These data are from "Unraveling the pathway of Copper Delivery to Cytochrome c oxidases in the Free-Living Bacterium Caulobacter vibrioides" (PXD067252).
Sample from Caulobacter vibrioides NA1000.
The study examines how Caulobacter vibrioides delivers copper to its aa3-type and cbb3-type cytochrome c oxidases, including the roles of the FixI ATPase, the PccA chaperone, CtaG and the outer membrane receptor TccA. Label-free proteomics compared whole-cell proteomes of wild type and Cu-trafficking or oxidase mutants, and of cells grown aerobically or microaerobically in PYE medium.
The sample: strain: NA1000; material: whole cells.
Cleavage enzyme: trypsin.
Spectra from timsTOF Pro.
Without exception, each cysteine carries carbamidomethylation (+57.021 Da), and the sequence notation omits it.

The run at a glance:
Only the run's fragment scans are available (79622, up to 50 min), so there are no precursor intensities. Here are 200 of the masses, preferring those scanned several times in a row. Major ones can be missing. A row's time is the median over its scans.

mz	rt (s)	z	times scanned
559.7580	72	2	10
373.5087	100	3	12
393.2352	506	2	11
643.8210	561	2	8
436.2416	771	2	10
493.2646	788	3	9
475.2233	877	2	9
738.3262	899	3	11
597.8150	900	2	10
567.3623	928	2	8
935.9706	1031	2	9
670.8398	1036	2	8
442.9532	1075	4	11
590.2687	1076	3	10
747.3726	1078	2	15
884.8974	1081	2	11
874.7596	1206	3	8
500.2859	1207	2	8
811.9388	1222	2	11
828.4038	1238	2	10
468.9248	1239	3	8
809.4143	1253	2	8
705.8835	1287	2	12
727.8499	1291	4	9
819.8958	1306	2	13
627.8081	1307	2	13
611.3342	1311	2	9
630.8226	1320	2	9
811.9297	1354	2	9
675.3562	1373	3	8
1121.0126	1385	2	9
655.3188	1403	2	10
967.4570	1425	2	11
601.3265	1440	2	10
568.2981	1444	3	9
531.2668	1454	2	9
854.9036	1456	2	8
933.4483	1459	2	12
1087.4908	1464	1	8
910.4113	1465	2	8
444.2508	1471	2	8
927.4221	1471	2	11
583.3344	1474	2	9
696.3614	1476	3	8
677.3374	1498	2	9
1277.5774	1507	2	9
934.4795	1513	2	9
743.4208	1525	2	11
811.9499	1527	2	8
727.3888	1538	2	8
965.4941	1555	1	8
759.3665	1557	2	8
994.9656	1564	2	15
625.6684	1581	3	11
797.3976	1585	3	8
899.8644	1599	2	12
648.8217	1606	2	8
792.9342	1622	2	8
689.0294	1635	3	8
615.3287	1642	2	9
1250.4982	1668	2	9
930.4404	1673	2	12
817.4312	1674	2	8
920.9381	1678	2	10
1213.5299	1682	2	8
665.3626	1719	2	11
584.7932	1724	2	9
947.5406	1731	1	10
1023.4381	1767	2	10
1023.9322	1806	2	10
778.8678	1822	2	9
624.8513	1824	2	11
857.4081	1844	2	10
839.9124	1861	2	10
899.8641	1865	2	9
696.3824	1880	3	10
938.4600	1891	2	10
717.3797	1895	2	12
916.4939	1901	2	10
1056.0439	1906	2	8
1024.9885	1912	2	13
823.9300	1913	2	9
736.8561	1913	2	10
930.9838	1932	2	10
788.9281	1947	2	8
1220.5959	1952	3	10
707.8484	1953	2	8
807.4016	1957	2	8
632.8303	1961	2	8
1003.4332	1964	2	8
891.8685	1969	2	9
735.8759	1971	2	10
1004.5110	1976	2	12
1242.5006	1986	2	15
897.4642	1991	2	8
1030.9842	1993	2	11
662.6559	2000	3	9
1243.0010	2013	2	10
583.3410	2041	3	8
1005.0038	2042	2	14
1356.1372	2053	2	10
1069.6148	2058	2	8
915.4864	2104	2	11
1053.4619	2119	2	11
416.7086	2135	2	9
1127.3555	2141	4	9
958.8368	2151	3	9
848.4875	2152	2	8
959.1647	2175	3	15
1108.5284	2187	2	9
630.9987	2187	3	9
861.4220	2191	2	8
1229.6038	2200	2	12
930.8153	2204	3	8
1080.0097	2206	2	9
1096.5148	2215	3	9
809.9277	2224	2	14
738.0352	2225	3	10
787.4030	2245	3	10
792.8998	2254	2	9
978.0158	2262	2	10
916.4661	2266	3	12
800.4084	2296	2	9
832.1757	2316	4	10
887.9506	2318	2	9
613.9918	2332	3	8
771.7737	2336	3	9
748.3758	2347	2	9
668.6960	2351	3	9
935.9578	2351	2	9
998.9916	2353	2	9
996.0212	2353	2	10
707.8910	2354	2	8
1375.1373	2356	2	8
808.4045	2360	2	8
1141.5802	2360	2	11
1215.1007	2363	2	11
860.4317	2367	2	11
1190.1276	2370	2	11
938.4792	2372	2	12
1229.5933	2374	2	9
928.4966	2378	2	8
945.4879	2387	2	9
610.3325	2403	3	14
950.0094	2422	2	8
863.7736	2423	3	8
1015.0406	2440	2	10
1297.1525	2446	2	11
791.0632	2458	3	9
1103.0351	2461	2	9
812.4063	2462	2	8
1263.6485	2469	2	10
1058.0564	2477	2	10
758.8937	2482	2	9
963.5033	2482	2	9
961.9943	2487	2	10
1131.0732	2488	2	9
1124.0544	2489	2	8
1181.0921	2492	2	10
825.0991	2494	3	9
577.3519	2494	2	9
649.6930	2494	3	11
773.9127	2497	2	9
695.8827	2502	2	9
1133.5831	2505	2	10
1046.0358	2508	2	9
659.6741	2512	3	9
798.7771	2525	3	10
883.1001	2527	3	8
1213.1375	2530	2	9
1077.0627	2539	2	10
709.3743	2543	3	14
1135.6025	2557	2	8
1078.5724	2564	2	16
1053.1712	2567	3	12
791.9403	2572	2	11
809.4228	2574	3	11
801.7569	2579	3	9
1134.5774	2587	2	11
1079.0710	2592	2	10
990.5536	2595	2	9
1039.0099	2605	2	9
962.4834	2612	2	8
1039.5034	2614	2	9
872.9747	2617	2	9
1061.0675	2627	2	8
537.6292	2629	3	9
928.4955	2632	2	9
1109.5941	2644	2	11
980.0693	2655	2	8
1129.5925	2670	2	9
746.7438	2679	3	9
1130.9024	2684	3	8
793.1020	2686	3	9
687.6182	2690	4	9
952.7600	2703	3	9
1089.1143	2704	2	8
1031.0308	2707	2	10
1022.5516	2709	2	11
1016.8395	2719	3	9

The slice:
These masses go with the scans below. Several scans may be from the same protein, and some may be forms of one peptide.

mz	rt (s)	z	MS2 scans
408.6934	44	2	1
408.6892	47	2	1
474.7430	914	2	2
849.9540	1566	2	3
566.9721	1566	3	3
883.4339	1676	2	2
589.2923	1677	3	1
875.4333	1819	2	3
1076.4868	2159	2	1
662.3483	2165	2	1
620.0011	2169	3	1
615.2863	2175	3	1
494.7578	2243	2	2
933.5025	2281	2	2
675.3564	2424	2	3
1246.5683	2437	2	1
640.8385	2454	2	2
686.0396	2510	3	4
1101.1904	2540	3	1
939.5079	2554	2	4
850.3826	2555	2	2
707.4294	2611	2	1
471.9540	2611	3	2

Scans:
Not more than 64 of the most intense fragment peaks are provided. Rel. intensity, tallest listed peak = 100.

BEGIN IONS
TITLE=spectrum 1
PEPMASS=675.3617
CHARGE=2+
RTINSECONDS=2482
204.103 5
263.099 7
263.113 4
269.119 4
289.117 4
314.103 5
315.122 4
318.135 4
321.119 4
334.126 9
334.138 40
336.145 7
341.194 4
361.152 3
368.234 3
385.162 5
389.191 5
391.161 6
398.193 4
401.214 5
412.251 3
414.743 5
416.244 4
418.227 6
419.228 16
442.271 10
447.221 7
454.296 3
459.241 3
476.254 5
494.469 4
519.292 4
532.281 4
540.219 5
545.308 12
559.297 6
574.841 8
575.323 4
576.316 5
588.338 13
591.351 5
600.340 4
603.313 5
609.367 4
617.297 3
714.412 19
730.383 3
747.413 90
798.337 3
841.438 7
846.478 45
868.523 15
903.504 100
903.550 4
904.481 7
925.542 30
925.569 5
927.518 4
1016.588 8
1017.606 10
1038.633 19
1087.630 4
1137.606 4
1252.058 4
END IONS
What each peak is:
442.271 → y4+
747.413 → y7+
846.478 → y8+
903.504 → y9+
1016.588 → y10+
1087.630 → y11+
263.099 → b2+
334.138 → b3+
447.221 → b4+
603.313 → b6+
368.234 → y3-NH3+
730.383 → y7-NH3+
414.743 → y8-H2O++
419.228 → a4+
Assignment: FDAIGVASFGPIR
Estimated confidence: near certain, 99%
Source protein: fructokinase (CCNA_01192, A0A0H3C5W7)

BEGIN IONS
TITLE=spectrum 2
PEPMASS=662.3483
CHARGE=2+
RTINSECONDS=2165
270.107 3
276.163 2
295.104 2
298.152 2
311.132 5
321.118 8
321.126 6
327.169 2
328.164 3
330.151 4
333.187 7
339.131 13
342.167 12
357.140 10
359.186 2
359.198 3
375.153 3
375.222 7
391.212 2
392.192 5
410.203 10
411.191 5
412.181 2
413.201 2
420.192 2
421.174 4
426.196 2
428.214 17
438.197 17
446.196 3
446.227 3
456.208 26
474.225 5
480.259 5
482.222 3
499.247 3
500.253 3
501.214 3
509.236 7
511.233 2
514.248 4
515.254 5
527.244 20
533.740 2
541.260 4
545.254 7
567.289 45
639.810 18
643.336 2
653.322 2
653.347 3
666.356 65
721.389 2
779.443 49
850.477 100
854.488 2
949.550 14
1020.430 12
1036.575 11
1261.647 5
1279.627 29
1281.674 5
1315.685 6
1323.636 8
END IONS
What each peak is:
276.163 → y2+
333.187 → y3+
480.259 → y4+
567.289 → y5+
666.356 → y6+
779.443 → y7+
850.477 → y8+
949.550 → y9+
1036.575 → y10+
375.153 → b4+
474.225 → b5+
545.254 → b6+
270.107 → b3-H2O+
357.140 → b4-H2O+
456.208 → b5-H2O+
527.244 → b6-H2O+
446.227 → a5+
653.347 → p-H2O++
Assignment: EGTSVAIVSFGTR
Estimated confidence: near certain, 99%
Source protein: 1-deoxy-D-xylulose-5-phosphate synthase (dxs, B8GXC4)

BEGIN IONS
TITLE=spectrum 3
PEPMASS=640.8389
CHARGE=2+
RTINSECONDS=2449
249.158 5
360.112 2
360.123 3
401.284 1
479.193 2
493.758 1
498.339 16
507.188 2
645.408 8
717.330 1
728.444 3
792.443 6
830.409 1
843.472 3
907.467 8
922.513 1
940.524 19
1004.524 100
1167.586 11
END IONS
What each peak is:
401.284 → y3+
498.339 → y4+
645.408 → y5+
792.443 → y6+
907.467 → y7+
1004.524 → y8+
1167.586 → y9+
728.444 → y6-CH4SO+
843.472 → y7-CH4SO+
940.524 → y8-CH4SO+
493.758 → y8-H2O++
249.158 → a2+
360.123 → internal-PDM[Oxidation]
507.188 → internal-PDM[Oxidation]F
717.330 → internal-PDM[Oxidation]FPL
Assignment: LYPDM[Oxidation]FPLIR
Estimated confidence: near certain, 99%
Source protein: DUF1993 domain-containing protein (CCNA_03769, A0A0H3CD32)

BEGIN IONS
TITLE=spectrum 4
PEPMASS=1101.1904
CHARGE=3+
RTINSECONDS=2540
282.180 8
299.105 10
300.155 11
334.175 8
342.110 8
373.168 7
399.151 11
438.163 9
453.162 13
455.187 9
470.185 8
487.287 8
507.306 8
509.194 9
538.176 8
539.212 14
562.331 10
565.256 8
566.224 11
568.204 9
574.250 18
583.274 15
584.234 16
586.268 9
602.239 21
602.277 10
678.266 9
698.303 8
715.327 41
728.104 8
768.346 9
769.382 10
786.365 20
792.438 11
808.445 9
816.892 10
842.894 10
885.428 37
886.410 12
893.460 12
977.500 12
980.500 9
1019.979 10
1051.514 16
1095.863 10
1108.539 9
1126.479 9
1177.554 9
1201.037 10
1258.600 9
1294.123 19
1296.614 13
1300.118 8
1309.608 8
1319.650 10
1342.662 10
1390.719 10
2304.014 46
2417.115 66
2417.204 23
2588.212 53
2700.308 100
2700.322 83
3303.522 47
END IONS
What each peak is:
977.500 → y9+
1108.539 → y10+
2304.014 → y23+
2417.115 → y24+
1258.600 → y25++
1294.123 → y26++
2700.308 → y27+
602.239 → b6+
715.327 → b7+
786.365 → b8+
885.428 → b9+
584.234 → b6-H2O+
698.303 → b7-NH3+
768.346 → b8-H2O+
980.500 → b10-H2O+
1296.614 → b14-H2O+
574.250 → a6+
Assignment: GEDNSVIAVIGDGSLGAGM[Oxidation]AYEAMNAATDTTKR
Estimated confidence: toss-up, 55%
Also possible: GEDNSVIAVIGDGSLGAGMAYEAM[Oxidation]NAATDTTKR (long shot, 5%)
Source protein: 1-deoxy-D-xylulose-5-phosphate synthase (dxs, B8GXC4), if the peptide is right

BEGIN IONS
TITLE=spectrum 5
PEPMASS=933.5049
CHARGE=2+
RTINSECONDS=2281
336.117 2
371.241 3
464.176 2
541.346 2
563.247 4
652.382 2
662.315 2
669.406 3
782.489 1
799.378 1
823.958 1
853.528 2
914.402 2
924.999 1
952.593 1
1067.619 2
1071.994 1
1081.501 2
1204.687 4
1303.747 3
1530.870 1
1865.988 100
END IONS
What each peak is:
371.241 → y3+
541.346 → y5+
669.406 → y6+
782.489 → y7+
853.528 → y8+
952.593 → y9+
1067.619 → y10+
1204.687 → y11+
1303.747 → y12+
652.382 → y12++
1530.870 → y14+
336.117 → b3+
464.176 → b4+
563.247 → b5+
662.315 → b6+
799.378 → b7+
914.402 → b8+
1865.988 → p+
Assignment: GYDQVVHDVAIQGLPVR
Estimated confidence: very likely, 90%
Source protein: 1-deoxy-D-xylulose-5-phosphate synthase (dxs, B8GXC4)

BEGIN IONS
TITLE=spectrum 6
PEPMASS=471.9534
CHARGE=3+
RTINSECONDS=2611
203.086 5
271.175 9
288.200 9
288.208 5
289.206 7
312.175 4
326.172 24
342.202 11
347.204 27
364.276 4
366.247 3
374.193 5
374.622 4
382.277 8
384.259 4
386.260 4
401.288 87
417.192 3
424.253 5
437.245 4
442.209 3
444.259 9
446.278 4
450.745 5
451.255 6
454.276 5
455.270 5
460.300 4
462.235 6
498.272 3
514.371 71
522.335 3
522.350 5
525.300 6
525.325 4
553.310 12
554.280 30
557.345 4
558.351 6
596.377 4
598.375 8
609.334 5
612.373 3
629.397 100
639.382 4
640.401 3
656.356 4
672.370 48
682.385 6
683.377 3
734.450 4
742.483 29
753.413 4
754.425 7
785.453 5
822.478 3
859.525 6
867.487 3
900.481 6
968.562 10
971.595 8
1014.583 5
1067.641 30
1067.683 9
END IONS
What each peak is:
288.200 → y2+
401.288 → y3+
514.371 → y4+
629.397 → y5+
742.483 → y6+
1067.641 → y9+
598.375 → y10++
347.204 → b3+
444.259 → b4+
557.345 → b5+
672.370 → b6+
785.453 → b7+
900.481 → b8+
450.745 → b8++
271.175 → y2-NH3+
384.259 → y3-NH3+
612.373 → y5-NH3+
525.325 → y9-H2O++
498.272 → b9-H2O++
326.172 → internal-PLD
342.202 → internal-LDL
554.280 → internal-PLDLD
Assignment: FAKPLDLDLLLR
Estimated confidence: near certain, 99%
Source protein: 1-deoxy-D-xylulose-5-phosphate synthase (dxs, B8GXC4)

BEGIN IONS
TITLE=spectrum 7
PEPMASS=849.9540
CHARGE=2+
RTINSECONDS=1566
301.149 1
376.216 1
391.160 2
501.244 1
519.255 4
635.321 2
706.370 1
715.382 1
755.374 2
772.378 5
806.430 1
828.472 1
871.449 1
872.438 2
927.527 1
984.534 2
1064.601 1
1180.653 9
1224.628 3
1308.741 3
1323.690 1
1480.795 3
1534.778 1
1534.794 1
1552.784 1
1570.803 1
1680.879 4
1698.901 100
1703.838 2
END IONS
What each peak is:
376.216 → y3+
635.321 → y5+
772.378 → y6+
871.449 → y7+
984.534 → y8+
1180.653 → y10+
1308.741 → y11+
1480.795 → y13+
391.160 → b4+
519.255 → b5+
715.382 → b7+
828.472 → b8+
927.527 → b9+
1064.601 → b10+
1224.628 → b11+
1323.690 → b12+
1552.784 → b14+
501.244 → b5-H2O+
1534.778 → b14-H2O+
1698.901 → p+
301.149 → internal-GDK
706.370 → internal-PVLVHC
Assignment: AFGDKPVLVHCVTQK
Estimated confidence: near certain, 99%
Source protein: 1-deoxy-D-xylulose-5-phosphate synthase (dxs, B8GXC4)

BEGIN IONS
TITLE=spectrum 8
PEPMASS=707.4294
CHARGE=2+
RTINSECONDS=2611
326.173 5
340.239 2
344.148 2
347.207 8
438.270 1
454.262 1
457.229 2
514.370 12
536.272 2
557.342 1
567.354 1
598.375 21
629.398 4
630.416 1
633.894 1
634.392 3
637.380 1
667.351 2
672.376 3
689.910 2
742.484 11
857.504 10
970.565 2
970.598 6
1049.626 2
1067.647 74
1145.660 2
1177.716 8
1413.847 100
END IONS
The same neutral mass as scan 6, at another charge and at about the same time. Recurring here: scan 6's b3+, b5+, b6+, y4+, y5+, y6+, y9+ and y10++.
What each peak is:
514.370 → y4+
629.398 → y5+
742.484 → y6+
857.504 → y7+
970.598 → y8+
1067.647 → y9+
598.375 → y10++
633.894 → y11++
347.207 → b3+
557.342 → b5+
672.376 → b6+
1049.626 → y9-H2O+
1177.716 → y10-H2O+
1413.847 → p+
326.173 → internal-PLD
344.148 → internal-DLD
457.229 → internal-LDLD
Assignment: FAKPLDLDLLLR
Estimated confidence: near certain, 99%
Source protein: 1-deoxy-D-xylulose-5-phosphate synthase (dxs, B8GXC4)

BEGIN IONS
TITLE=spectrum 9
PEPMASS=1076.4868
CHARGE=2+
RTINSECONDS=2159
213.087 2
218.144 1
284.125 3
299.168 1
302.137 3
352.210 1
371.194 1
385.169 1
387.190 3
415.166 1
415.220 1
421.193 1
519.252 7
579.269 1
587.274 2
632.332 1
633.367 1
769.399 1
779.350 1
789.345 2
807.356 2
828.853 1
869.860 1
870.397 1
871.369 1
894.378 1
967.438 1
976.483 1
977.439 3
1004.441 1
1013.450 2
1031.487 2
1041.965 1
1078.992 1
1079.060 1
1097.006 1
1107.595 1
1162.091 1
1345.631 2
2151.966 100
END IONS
What each peak is:
519.252 → y4+
632.332 → y5+
769.399 → y6+
579.269 → y9++
1345.631 → y11+
302.137 → b3+
415.220 → b4+
587.274 → b6+
807.356 → b8+
894.378 → b9+
967.438 → y17-H2O++
284.125 → b3-H2O+
789.345 → b8-H2O+
977.439 → b10-H2O+
2151.966 → p+
Assignment: AETIGDGYSTQEMHLWDAK
Estimated confidence: near certain, 99%
Source protein: Acyl-CoA thioesterase II (CCNA_02557, A0A0H3CCF3)

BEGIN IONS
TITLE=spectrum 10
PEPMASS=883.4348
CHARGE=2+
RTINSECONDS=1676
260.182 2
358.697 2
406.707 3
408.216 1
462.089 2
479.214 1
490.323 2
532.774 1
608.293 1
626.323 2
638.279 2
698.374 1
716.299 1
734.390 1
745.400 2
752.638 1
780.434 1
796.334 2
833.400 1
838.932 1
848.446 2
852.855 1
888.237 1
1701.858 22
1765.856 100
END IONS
What each peak is:
848.446 → y7+
1765.856 → p+
Assignment: M[Oxidation]VATAAEIDDRPSAFR
Estimated confidence: toss-up, 60%
Source protein: 1-deoxy-D-xylulose-5-phosphate synthase (dxs, B8GXC4), if the peptide is right

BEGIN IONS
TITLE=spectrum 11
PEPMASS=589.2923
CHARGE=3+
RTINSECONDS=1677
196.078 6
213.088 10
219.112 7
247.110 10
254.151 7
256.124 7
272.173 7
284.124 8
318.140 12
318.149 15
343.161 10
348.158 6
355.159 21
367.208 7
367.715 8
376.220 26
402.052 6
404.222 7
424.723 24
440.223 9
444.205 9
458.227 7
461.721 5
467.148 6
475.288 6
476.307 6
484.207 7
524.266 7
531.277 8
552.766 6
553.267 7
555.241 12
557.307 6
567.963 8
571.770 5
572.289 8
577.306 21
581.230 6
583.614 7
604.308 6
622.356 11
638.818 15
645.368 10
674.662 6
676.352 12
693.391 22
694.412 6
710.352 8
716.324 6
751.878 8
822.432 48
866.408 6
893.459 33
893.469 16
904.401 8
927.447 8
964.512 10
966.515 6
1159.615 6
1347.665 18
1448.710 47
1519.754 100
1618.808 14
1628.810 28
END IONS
What each peak is:
577.306 → y5+
367.208 → y6++
424.723 → y7++
638.818 → y11++
1347.665 → y12+
1448.710 → y13+
1519.754 → y14+
1618.808 → y15+
247.110 → b2+
318.149 → b3+
254.151 → b3-CH4SO+
219.112 → a2+
583.614 → p-NH3+++
Assignment: M[Oxidation]VATAAEIDDRPSAFR
Estimated confidence: near certain, 99%
Source protein: 1-deoxy-D-xylulose-5-phosphate synthase (dxs, B8GXC4)

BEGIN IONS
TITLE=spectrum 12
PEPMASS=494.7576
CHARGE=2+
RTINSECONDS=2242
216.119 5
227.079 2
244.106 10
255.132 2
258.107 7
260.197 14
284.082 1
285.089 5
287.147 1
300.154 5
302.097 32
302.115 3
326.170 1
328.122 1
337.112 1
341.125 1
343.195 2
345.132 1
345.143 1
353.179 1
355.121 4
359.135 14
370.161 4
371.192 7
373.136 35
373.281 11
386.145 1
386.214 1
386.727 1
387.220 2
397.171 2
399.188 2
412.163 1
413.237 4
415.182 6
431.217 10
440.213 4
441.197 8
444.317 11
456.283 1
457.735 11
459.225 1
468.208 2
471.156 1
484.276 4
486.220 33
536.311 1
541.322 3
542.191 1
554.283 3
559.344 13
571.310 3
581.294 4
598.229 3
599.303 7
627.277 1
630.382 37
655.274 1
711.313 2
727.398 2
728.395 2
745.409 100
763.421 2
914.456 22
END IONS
What each peak is:
260.197 → y2+
373.281 → y3+
444.317 → y4+
559.344 → y5+
630.382 → y6+
745.409 → y7+
244.106 → b2+
359.135 → b3+
727.398 → y7-H2O+
914.456 → y8-NH3+
457.735 → y8-NH3++
341.125 → b3-H2O+
412.163 → b4-H2O+
598.229 → b6-H2O+
711.313 → b7-H2O+
258.107 → internal-ADA
300.154 → internal-DAL
302.097 → internal-DAD
302.115 → internal-WD
371.192 → internal-ADAL
373.136 → internal-DADA
413.237 → internal-DALL
Assignment: GWDADALLK
Estimated confidence: near certain, 99%
Source protein: DUF1993 domain-containing protein (CCNA_03769, A0A0H3CD32)

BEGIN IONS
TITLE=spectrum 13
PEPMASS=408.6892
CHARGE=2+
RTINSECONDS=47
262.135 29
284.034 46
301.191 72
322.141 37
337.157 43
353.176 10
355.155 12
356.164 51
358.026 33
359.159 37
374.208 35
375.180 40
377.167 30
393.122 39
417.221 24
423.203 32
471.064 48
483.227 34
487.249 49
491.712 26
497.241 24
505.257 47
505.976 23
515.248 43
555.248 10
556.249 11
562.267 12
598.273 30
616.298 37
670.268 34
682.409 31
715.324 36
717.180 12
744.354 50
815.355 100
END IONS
What each peak is:
262.135 → y2+
377.167 → y3+
505.257 → y4+
353.176 → y6++
555.248 → b5+
670.268 → b6+
359.159 → y3-H2O+
487.249 → y4-H2O+
616.298 → y5-H2O+
Assignment: [Gln->pyro-Glu]-QAEKDDK
Estimated confidence: near certain, 99%
Source protein: 1-deoxy-D-xylulose-5-phosphate synthase (dxs, B8GXC4)

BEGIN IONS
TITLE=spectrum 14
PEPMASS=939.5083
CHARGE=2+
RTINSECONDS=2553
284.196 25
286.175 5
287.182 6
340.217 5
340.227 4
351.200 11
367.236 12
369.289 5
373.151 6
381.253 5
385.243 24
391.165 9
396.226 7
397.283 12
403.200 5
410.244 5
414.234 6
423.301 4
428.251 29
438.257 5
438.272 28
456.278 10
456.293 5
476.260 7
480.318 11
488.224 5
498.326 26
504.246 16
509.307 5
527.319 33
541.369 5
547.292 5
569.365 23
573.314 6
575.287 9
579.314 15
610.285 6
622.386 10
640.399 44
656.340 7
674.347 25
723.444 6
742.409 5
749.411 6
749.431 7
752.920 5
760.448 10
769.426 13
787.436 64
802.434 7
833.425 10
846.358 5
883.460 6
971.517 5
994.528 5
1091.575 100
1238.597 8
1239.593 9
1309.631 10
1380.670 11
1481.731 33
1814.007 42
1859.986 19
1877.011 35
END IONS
What each peak is:
351.200 → y3+
579.314 → y5+
749.411 → y7+
994.528 → y10+
1091.575 → y11+
1238.597 → y12+
1309.631 → y13+
1380.670 → y14+
1481.731 → y15+
833.425 → y17++
284.196 → b3+
397.283 → b4+
498.326 → b5+
569.365 → b6+
640.399 → b7+
787.436 → b8+
971.517 → b10+
480.318 → b5-H2O+
622.386 → b7-H2O+
769.426 → b8-H2O+
541.369 → a6+
286.175 → internal-AIT
385.243 → internal-VAIT
391.165 → internal-TAAM[Oxidation]
1239.593 → y12+ M+1
Assignment: IVAITAAM[Oxidation]PSGTGLDLFGK
Estimated confidence: near certain, 99%
Source protein: 1-deoxy-D-xylulose-5-phosphate synthase (dxs, B8GXC4)

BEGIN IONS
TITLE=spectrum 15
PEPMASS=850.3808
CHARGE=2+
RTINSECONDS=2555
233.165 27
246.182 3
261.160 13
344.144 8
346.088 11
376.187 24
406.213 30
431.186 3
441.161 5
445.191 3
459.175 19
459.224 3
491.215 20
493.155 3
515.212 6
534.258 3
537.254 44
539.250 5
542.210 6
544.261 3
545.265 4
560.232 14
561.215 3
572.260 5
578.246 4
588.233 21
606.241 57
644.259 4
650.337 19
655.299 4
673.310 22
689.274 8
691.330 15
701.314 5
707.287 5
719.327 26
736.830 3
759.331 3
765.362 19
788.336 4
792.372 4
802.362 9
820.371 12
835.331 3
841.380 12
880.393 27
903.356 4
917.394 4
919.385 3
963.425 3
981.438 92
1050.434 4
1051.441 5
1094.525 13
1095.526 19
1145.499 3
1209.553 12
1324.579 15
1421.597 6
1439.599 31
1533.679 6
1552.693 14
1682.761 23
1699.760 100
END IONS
What each peak is:
246.182 → y2+
406.213 → y3+
537.254 → y4+
650.337 → y5+
765.362 → y6+
880.393 → y7+
981.438 → y8+
1094.525 → y9+
1209.553 → y10+
1324.579 → y11+
1439.599 → y12+
1552.693 → y13+
261.160 → b2+
376.187 → b3+
491.215 → b4+
606.241 → b5+
719.327 → b6+
820.371 → b7+
1050.434 → b9+
963.425 → y8-H2O+
539.250 → y9-NH3++
1421.597 → y12-H2O+
588.233 → b5-H2O+
701.314 → b6-H2O+
802.362 → b7-H2O+
917.394 → b8-H2O+
1145.499 → b10-H2O+
233.165 → a2+
578.246 → a5+
691.330 → a6+
841.380 → p-H2O++
1699.760 → p+
344.144 → internal-LDD
346.088 → internal-DDD
445.191 → internal-DDLT
459.175 → internal-LDDD
1051.441 → b9+ M+1
Assignment: FLDDDLTDDIMCVK
Estimated confidence: near certain, 99%
Source protein: Alpha-lactalbumin (LALBA, P00711, Bos taurus), a common contaminant

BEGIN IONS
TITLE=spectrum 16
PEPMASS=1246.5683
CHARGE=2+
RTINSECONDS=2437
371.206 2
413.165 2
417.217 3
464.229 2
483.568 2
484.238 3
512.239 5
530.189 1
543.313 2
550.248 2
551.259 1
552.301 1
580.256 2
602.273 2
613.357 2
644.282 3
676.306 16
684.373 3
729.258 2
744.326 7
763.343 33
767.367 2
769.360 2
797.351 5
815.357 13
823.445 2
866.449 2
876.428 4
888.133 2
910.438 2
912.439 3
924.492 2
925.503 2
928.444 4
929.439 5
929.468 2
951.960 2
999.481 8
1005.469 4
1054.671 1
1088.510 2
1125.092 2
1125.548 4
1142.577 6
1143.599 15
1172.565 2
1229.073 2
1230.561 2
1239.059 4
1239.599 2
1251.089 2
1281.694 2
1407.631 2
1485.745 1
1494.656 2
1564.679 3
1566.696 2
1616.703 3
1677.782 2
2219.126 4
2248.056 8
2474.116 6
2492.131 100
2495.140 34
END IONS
What each peak is:
464.229 → y4+
676.306 → y6+
763.343 → y7+
876.428 → y8+
1005.469 → y9+
1564.679 → y15+
1677.782 → y16+
2248.056 → y22+
413.165 → b4+
512.239 → b5+
744.326 → b7+
815.357 → b8+
928.444 → b9+
999.481 → b10+
1616.703 → b16+
797.351 → b8-H2O+
910.438 → b9-H2O+
484.238 → a5+
2492.131 → p+
417.217 → internal-MTAL
929.439 → b9+ M+1
Assignment: DEPAVMTALASNDTAEISPDAMSR
Estimated confidence: near certain, 99%
Source protein: Cell development regulator SpmY (spmY, A0A0H3C7R4)

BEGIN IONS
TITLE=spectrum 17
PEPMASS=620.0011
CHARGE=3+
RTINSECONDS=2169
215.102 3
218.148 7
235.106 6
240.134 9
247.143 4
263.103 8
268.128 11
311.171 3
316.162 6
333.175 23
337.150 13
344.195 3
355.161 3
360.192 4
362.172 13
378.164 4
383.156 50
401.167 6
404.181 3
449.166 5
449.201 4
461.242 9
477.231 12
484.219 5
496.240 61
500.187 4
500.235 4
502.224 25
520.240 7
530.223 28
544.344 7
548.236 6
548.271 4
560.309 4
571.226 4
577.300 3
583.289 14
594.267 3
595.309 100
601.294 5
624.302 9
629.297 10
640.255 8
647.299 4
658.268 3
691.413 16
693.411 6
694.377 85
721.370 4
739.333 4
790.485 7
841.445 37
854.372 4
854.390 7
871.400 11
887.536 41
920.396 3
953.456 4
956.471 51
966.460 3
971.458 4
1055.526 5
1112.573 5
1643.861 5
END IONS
What each peak is:
544.344 → y5+
691.413 → y6+
790.485 → y7+
887.536 → y8+
1643.861 → y15+
449.201 → b4+
971.458 → b9+
854.390 → b8-H2O+
953.456 → b9-H2O+
477.231 → b9-H2O++
Assignment: TLSM[Oxidation]HQASVPVFVQGLK
Estimated confidence: very likely, 90%
Source protein: DUF1993 domain-containing protein (CCNA_03769, A0A0H3CD32)

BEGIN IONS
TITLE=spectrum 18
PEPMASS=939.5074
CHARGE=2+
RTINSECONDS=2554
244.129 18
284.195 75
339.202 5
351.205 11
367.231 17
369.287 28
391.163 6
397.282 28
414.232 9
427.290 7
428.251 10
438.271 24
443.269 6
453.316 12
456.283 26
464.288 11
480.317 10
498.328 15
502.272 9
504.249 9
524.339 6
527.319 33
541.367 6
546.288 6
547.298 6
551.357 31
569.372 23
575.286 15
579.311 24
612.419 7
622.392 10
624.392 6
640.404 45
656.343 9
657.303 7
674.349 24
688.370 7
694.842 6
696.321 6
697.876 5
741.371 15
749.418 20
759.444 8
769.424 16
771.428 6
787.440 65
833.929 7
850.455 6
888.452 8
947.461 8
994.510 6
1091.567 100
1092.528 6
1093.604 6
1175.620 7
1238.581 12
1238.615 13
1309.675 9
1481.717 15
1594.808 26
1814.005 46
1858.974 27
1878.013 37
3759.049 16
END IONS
Same precursor as scan 14 and at about the same time. The peaks in common include that scan's b8+, y3+, y5+, y7+, y10+, y11+, y12+ and y15+.
What each peak is:
351.205 → y3+
464.288 → y4+
579.311 → y5+
749.418 → y7+
850.455 → y8+
994.510 → y10+
1091.567 → y11+
546.288 → y11++
1238.615 → y12+
1481.717 → y15+
741.371 → y15++
1594.808 → y16+
284.195 → b3+
397.282 → b4+
498.328 → b5+
569.372 → b6+
640.404 → b7+
787.440 → b8+
480.317 → b5-H2O+
551.357 → b6-H2O+
622.392 → b7-H2O+
769.424 → b8-H2O+
369.287 → a4+
541.367 → a6+
759.444 → a8+
1878.013 → p+
244.129 → internal-TAA
391.163 → internal-TAAM[Oxidation]
Assignment: IVAITAAM[Oxidation]PSGTGLDLFGK
Estimated confidence: near certain, 99%
Source protein: 1-deoxy-D-xylulose-5-phosphate synthase (dxs, B8GXC4)

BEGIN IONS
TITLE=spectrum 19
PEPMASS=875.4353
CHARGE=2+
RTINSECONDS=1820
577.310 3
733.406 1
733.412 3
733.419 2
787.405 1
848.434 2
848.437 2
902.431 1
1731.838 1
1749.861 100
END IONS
What each peak is:
577.310 → y5+
733.412 → y6+
848.437 → y7+
787.405 → b8+
902.431 → b9+
1749.861 → p+
Assignment: MVATAAEIDDRPSAFR
Estimated confidence: very likely, 90%
Source protein: 1-deoxy-D-xylulose-5-phosphate synthase (dxs, B8GXC4)

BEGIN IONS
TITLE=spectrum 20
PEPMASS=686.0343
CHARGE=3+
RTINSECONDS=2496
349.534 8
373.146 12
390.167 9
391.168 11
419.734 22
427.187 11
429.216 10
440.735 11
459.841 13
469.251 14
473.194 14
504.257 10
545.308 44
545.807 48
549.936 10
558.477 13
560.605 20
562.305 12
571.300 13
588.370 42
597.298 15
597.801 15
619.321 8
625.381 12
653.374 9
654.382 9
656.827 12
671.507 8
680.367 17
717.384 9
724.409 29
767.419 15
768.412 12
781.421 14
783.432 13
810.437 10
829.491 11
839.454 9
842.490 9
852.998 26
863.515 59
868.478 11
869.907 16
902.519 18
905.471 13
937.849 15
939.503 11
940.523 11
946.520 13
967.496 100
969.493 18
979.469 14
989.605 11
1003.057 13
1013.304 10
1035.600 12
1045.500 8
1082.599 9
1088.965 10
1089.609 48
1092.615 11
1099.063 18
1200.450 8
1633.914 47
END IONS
What each peak is:
863.515 → y6+
1089.609 → y8+
545.308 → y8++
653.374 → b7+
724.409 → b8+
419.734 → b10++
967.496 → b11+
597.298 → b13++
625.381 → a7+
939.503 → a11+
680.367 → p-NH3+++
390.167 → internal-PEY
545.807 → y8++ M+1
597.801 → b13++ M+1
Assignment: AGGTRPLAGGEPEYLLWIR
Estimated confidence: very likely, 90%
Source protein: Acyl-CoA thioesterase II (CCNA_02557, A0A0H3CCF3)

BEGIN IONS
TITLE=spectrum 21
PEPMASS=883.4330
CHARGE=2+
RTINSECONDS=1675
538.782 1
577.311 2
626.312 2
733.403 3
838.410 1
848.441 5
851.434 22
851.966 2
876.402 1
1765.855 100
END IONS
Against scan 19, the neutral mass is about 16.00 Da heavier. Recurring here: scan 19's y5+, y6+ and y7+.
What each peak is:
577.311 → y5+
733.403 → y6+
848.441 → y7+
538.782 → y9++
626.312 → b7-CH4SO+
851.434 → p-CH4SO++
1765.855 → p+
Assignment: M[Oxidation]VATAAEIDDRPSAFR
Estimated confidence: very likely, 90%
Source protein: 1-deoxy-D-xylulose-5-phosphate synthase (dxs, B8GXC4)

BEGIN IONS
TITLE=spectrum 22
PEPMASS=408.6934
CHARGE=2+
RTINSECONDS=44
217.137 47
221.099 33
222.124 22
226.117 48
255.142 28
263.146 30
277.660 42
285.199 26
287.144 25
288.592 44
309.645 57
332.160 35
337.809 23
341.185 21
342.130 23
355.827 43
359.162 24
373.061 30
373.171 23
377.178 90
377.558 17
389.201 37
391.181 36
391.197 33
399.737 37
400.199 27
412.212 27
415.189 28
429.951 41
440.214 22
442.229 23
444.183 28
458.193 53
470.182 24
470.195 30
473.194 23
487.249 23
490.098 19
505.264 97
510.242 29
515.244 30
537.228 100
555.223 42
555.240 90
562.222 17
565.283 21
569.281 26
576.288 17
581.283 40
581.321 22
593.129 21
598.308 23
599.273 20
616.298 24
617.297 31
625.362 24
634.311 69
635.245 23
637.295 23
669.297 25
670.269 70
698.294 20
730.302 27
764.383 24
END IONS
Same precursor as scan 13 and at about the same time. Recurring here: scan 13's b5+, b6+ and y4+.
What each peak is:
505.264 → y4+
634.311 → y5+
440.214 → b4+
555.240 → b5+
670.269 → b6+
359.162 → y3-H2O+
487.249 → y4-H2O+
616.298 → y5-H2O+
537.228 → b5-H2O+
373.171 → internal-EKD
Assignment: [Gln->pyro-Glu]-QAEKDDK
Estimated confidence: very likely, 90%
Source protein: 1-deoxy-D-xylulose-5-phosphate synthase (dxs, B8GXC4)

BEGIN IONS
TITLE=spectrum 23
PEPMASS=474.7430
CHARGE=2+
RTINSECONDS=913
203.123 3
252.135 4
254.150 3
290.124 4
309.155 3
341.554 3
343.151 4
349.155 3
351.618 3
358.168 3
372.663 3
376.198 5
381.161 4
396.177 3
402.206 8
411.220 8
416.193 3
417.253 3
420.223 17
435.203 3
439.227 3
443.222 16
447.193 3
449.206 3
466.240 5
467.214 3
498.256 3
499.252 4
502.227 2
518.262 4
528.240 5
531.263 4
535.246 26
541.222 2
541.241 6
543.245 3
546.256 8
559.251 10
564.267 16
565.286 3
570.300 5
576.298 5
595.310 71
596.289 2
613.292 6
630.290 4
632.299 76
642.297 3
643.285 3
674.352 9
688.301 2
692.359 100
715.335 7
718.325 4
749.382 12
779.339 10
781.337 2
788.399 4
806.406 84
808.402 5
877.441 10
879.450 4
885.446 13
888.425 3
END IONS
What each peak is:
411.220 → y3+
498.256 → y4+
595.310 → y5+
692.359 → y6+
749.382 → y7+
806.406 → y8+
877.441 → y9+
439.227 → y9++
674.352 → y6-H2O+
788.399 → y8-H2O+
252.135 → internal-GPP
309.155 → internal-GGPP
449.206 → internal-PSYT
546.256 → internal-PPSYT
Assignment: AAGGPPSYTK
Estimated confidence: near certain, 99%
Source protein: 1-deoxy-D-xylulose-5-phosphate synthase (dxs, B8GXC4)

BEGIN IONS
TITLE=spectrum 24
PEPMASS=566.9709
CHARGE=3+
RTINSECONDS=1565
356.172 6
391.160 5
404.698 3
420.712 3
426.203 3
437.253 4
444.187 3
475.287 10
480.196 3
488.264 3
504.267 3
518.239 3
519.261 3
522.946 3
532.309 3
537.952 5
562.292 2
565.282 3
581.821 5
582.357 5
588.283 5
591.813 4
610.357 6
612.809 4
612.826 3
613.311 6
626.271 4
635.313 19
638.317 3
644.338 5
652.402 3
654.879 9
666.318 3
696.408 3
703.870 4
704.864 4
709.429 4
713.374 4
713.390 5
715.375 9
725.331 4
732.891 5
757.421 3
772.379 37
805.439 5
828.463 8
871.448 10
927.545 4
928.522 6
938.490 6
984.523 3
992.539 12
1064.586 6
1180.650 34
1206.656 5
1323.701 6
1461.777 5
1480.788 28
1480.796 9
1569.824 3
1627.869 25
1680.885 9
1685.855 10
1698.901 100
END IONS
The same neutral mass as scan 7, in a different charge state and at about the same time. The peaks in common include that scan's b10+, b12+, y5+, y6+, y7+, y8+, y10+ and y13+.
What each peak is:
475.287 → y4+
635.313 → y5+
772.379 → y6+
871.448 → y7+
984.523 → y8+
1180.650 → y10+
654.879 → y11++
1480.796 → y13+
1627.869 → y14+
391.160 → b4+
519.261 → b5+
715.375 → b7+
828.463 → b8+
927.545 → b9+
1064.586 → b10+
612.809 → b11++
1323.701 → b12+
581.821 → y10-H2O++
805.439 → y14-H2O++
703.870 → b13-H2O++
1698.901 → p+
613.311 → b11++ M+1
Assignment: AFGDKPVLVHCVTQK
Estimated confidence: near certain, 99%
Source protein: 1-deoxy-D-xylulose-5-phosphate synthase (dxs, B8GXC4)

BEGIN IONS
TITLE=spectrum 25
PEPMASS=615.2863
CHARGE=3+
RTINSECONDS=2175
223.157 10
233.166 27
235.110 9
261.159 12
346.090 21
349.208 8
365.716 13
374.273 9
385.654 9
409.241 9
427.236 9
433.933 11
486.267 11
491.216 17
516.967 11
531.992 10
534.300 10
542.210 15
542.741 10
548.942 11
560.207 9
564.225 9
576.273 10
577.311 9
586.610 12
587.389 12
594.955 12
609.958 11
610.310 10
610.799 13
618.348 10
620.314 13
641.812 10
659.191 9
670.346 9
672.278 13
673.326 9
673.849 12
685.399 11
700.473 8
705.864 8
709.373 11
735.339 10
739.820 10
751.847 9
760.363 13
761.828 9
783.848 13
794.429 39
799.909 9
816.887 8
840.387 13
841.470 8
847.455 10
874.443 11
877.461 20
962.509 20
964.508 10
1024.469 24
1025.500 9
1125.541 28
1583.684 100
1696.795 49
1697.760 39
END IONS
Relative to scan 15, this peptide measures about 144.09 Da heavier. Recurring here: scan 15's b2+ and b4+. Shifted by that mass: that scan's y5+ to 794.429 (y6+ here), y7+ to 1024.469 (y8+ here), y8+ to 1125.541 (y9+ here), y12+ to 1583.684 (y13+ here), y13+ to 1696.795 (y14+ here).
What each peak is:
374.273 → y3+
534.300 → y4+
794.429 → y6+
1024.469 → y8+
1125.541 → y9+
1583.684 → y13+
1696.795 → y14+
261.159 → b2+
491.216 → b4+
1697.760 → b14+
610.799 → y10-H2O++
783.848 → y13-NH3++
840.387 → y14-NH3++
233.166 → a2+
346.090 → internal-DDD
Assignment: FLDDDLTDDIM[Oxidation]CVKK
Estimated confidence: near certain, 99%
Source protein: Alpha-lactalbumin (LALBA, P00711, Bos taurus), a common contaminant

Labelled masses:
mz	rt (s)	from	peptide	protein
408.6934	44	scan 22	[Gln->pyro-Glu]-QAEKDDK	dxs
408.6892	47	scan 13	[Gln->pyro-Glu]-QAEKDDK	dxs
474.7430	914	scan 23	AAGGPPSYTK	dxs
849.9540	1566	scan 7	AFGDKPVLVHCVTQK	dxs
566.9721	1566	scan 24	AFGDKPVLVHCVTQK	dxs
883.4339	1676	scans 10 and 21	M[Oxidation]VATAAEIDDRPSAFR	dxs
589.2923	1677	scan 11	M[Oxidation]VATAAEIDDRPSAFR	dxs
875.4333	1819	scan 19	MVATAAEIDDRPSAFR	dxs
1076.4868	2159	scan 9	AETIGDGYSTQEMHLWDAK	Acyl-CoA thioesterase II (A0A0H3CCF3)
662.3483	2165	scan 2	EGTSVAIVSFGTR	dxs
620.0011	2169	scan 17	TLSM[Oxidation]HQASVPVFVQGLK	DUF1993 domain-containing protein (A0A0H3CD32)
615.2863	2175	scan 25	FLDDDLTDDIM[Oxidation]CVKK	LALBA of Bos taurus, a contaminant
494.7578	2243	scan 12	GWDADALLK	DUF1993 domain-containing protein (A0A0H3CD32)
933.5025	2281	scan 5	GYDQVVHDVAIQGLPVR	dxs
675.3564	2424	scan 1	FDAIGVASFGPIR	fructokinase (A0A0H3C5W7)
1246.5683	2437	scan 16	DEPAVMTALASNDTAEISPDAMSR	spmY
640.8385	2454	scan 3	LYPDM[Oxidation]FPLIR	DUF1993 domain-containing protein (A0A0H3CD32)
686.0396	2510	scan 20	AGGTRPLAGGEPEYLLWIR	Acyl-CoA thioesterase II (A0A0H3CCF3)
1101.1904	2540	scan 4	GEDNSVIAVIGDGSLGAGM[Oxidation]AYEAMNAATDTTKR (uncertain)	dxs, if the peptide is right
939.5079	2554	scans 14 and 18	IVAITAAM[Oxidation]PSGTGLDLFGK	dxs
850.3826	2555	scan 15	FLDDDLTDDIMCVK	LALBA of Bos taurus, a contaminant
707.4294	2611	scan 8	FAKPLDLDLLLR	dxs
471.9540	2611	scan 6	FAKPLDLDLLLR	dxs

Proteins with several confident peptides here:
- Scans 2, 5, 6, 7, 8, 11, 13, 14, 18, 19, 21, 22, 23 and 24: 8 peptides of 1-deoxy-D-xylulose-5-phosphate synthase (dxs, B8GXC4). These scans cover residues 269-283, 313-322, 331-356, 398-414, 459-474, 502-514 and 539-550 of its 640 residues. Scans 4 and 10 may belong here too.
- Scans 3, 12 and 17: 3 peptides of DUF1993 domain-containing protein (CCNA_03769, A0A0H3CD32). These scans cover residues 2-18, 35-43 and 46-55 of its 168 residues.
- Scans 9 and 20: 2 peptides of Acyl-CoA thioesterase II (CCNA_02557, A0A0H3CCF3). These scans cover residues 151-169 and 229-247 of its 262 residues.
- Scans 15 and 25: 2 peptides of Alpha-lactalbumin (LALBA, P00711, Bos taurus), a common contaminant. These scans cover residues 99-113 of its 142 residues.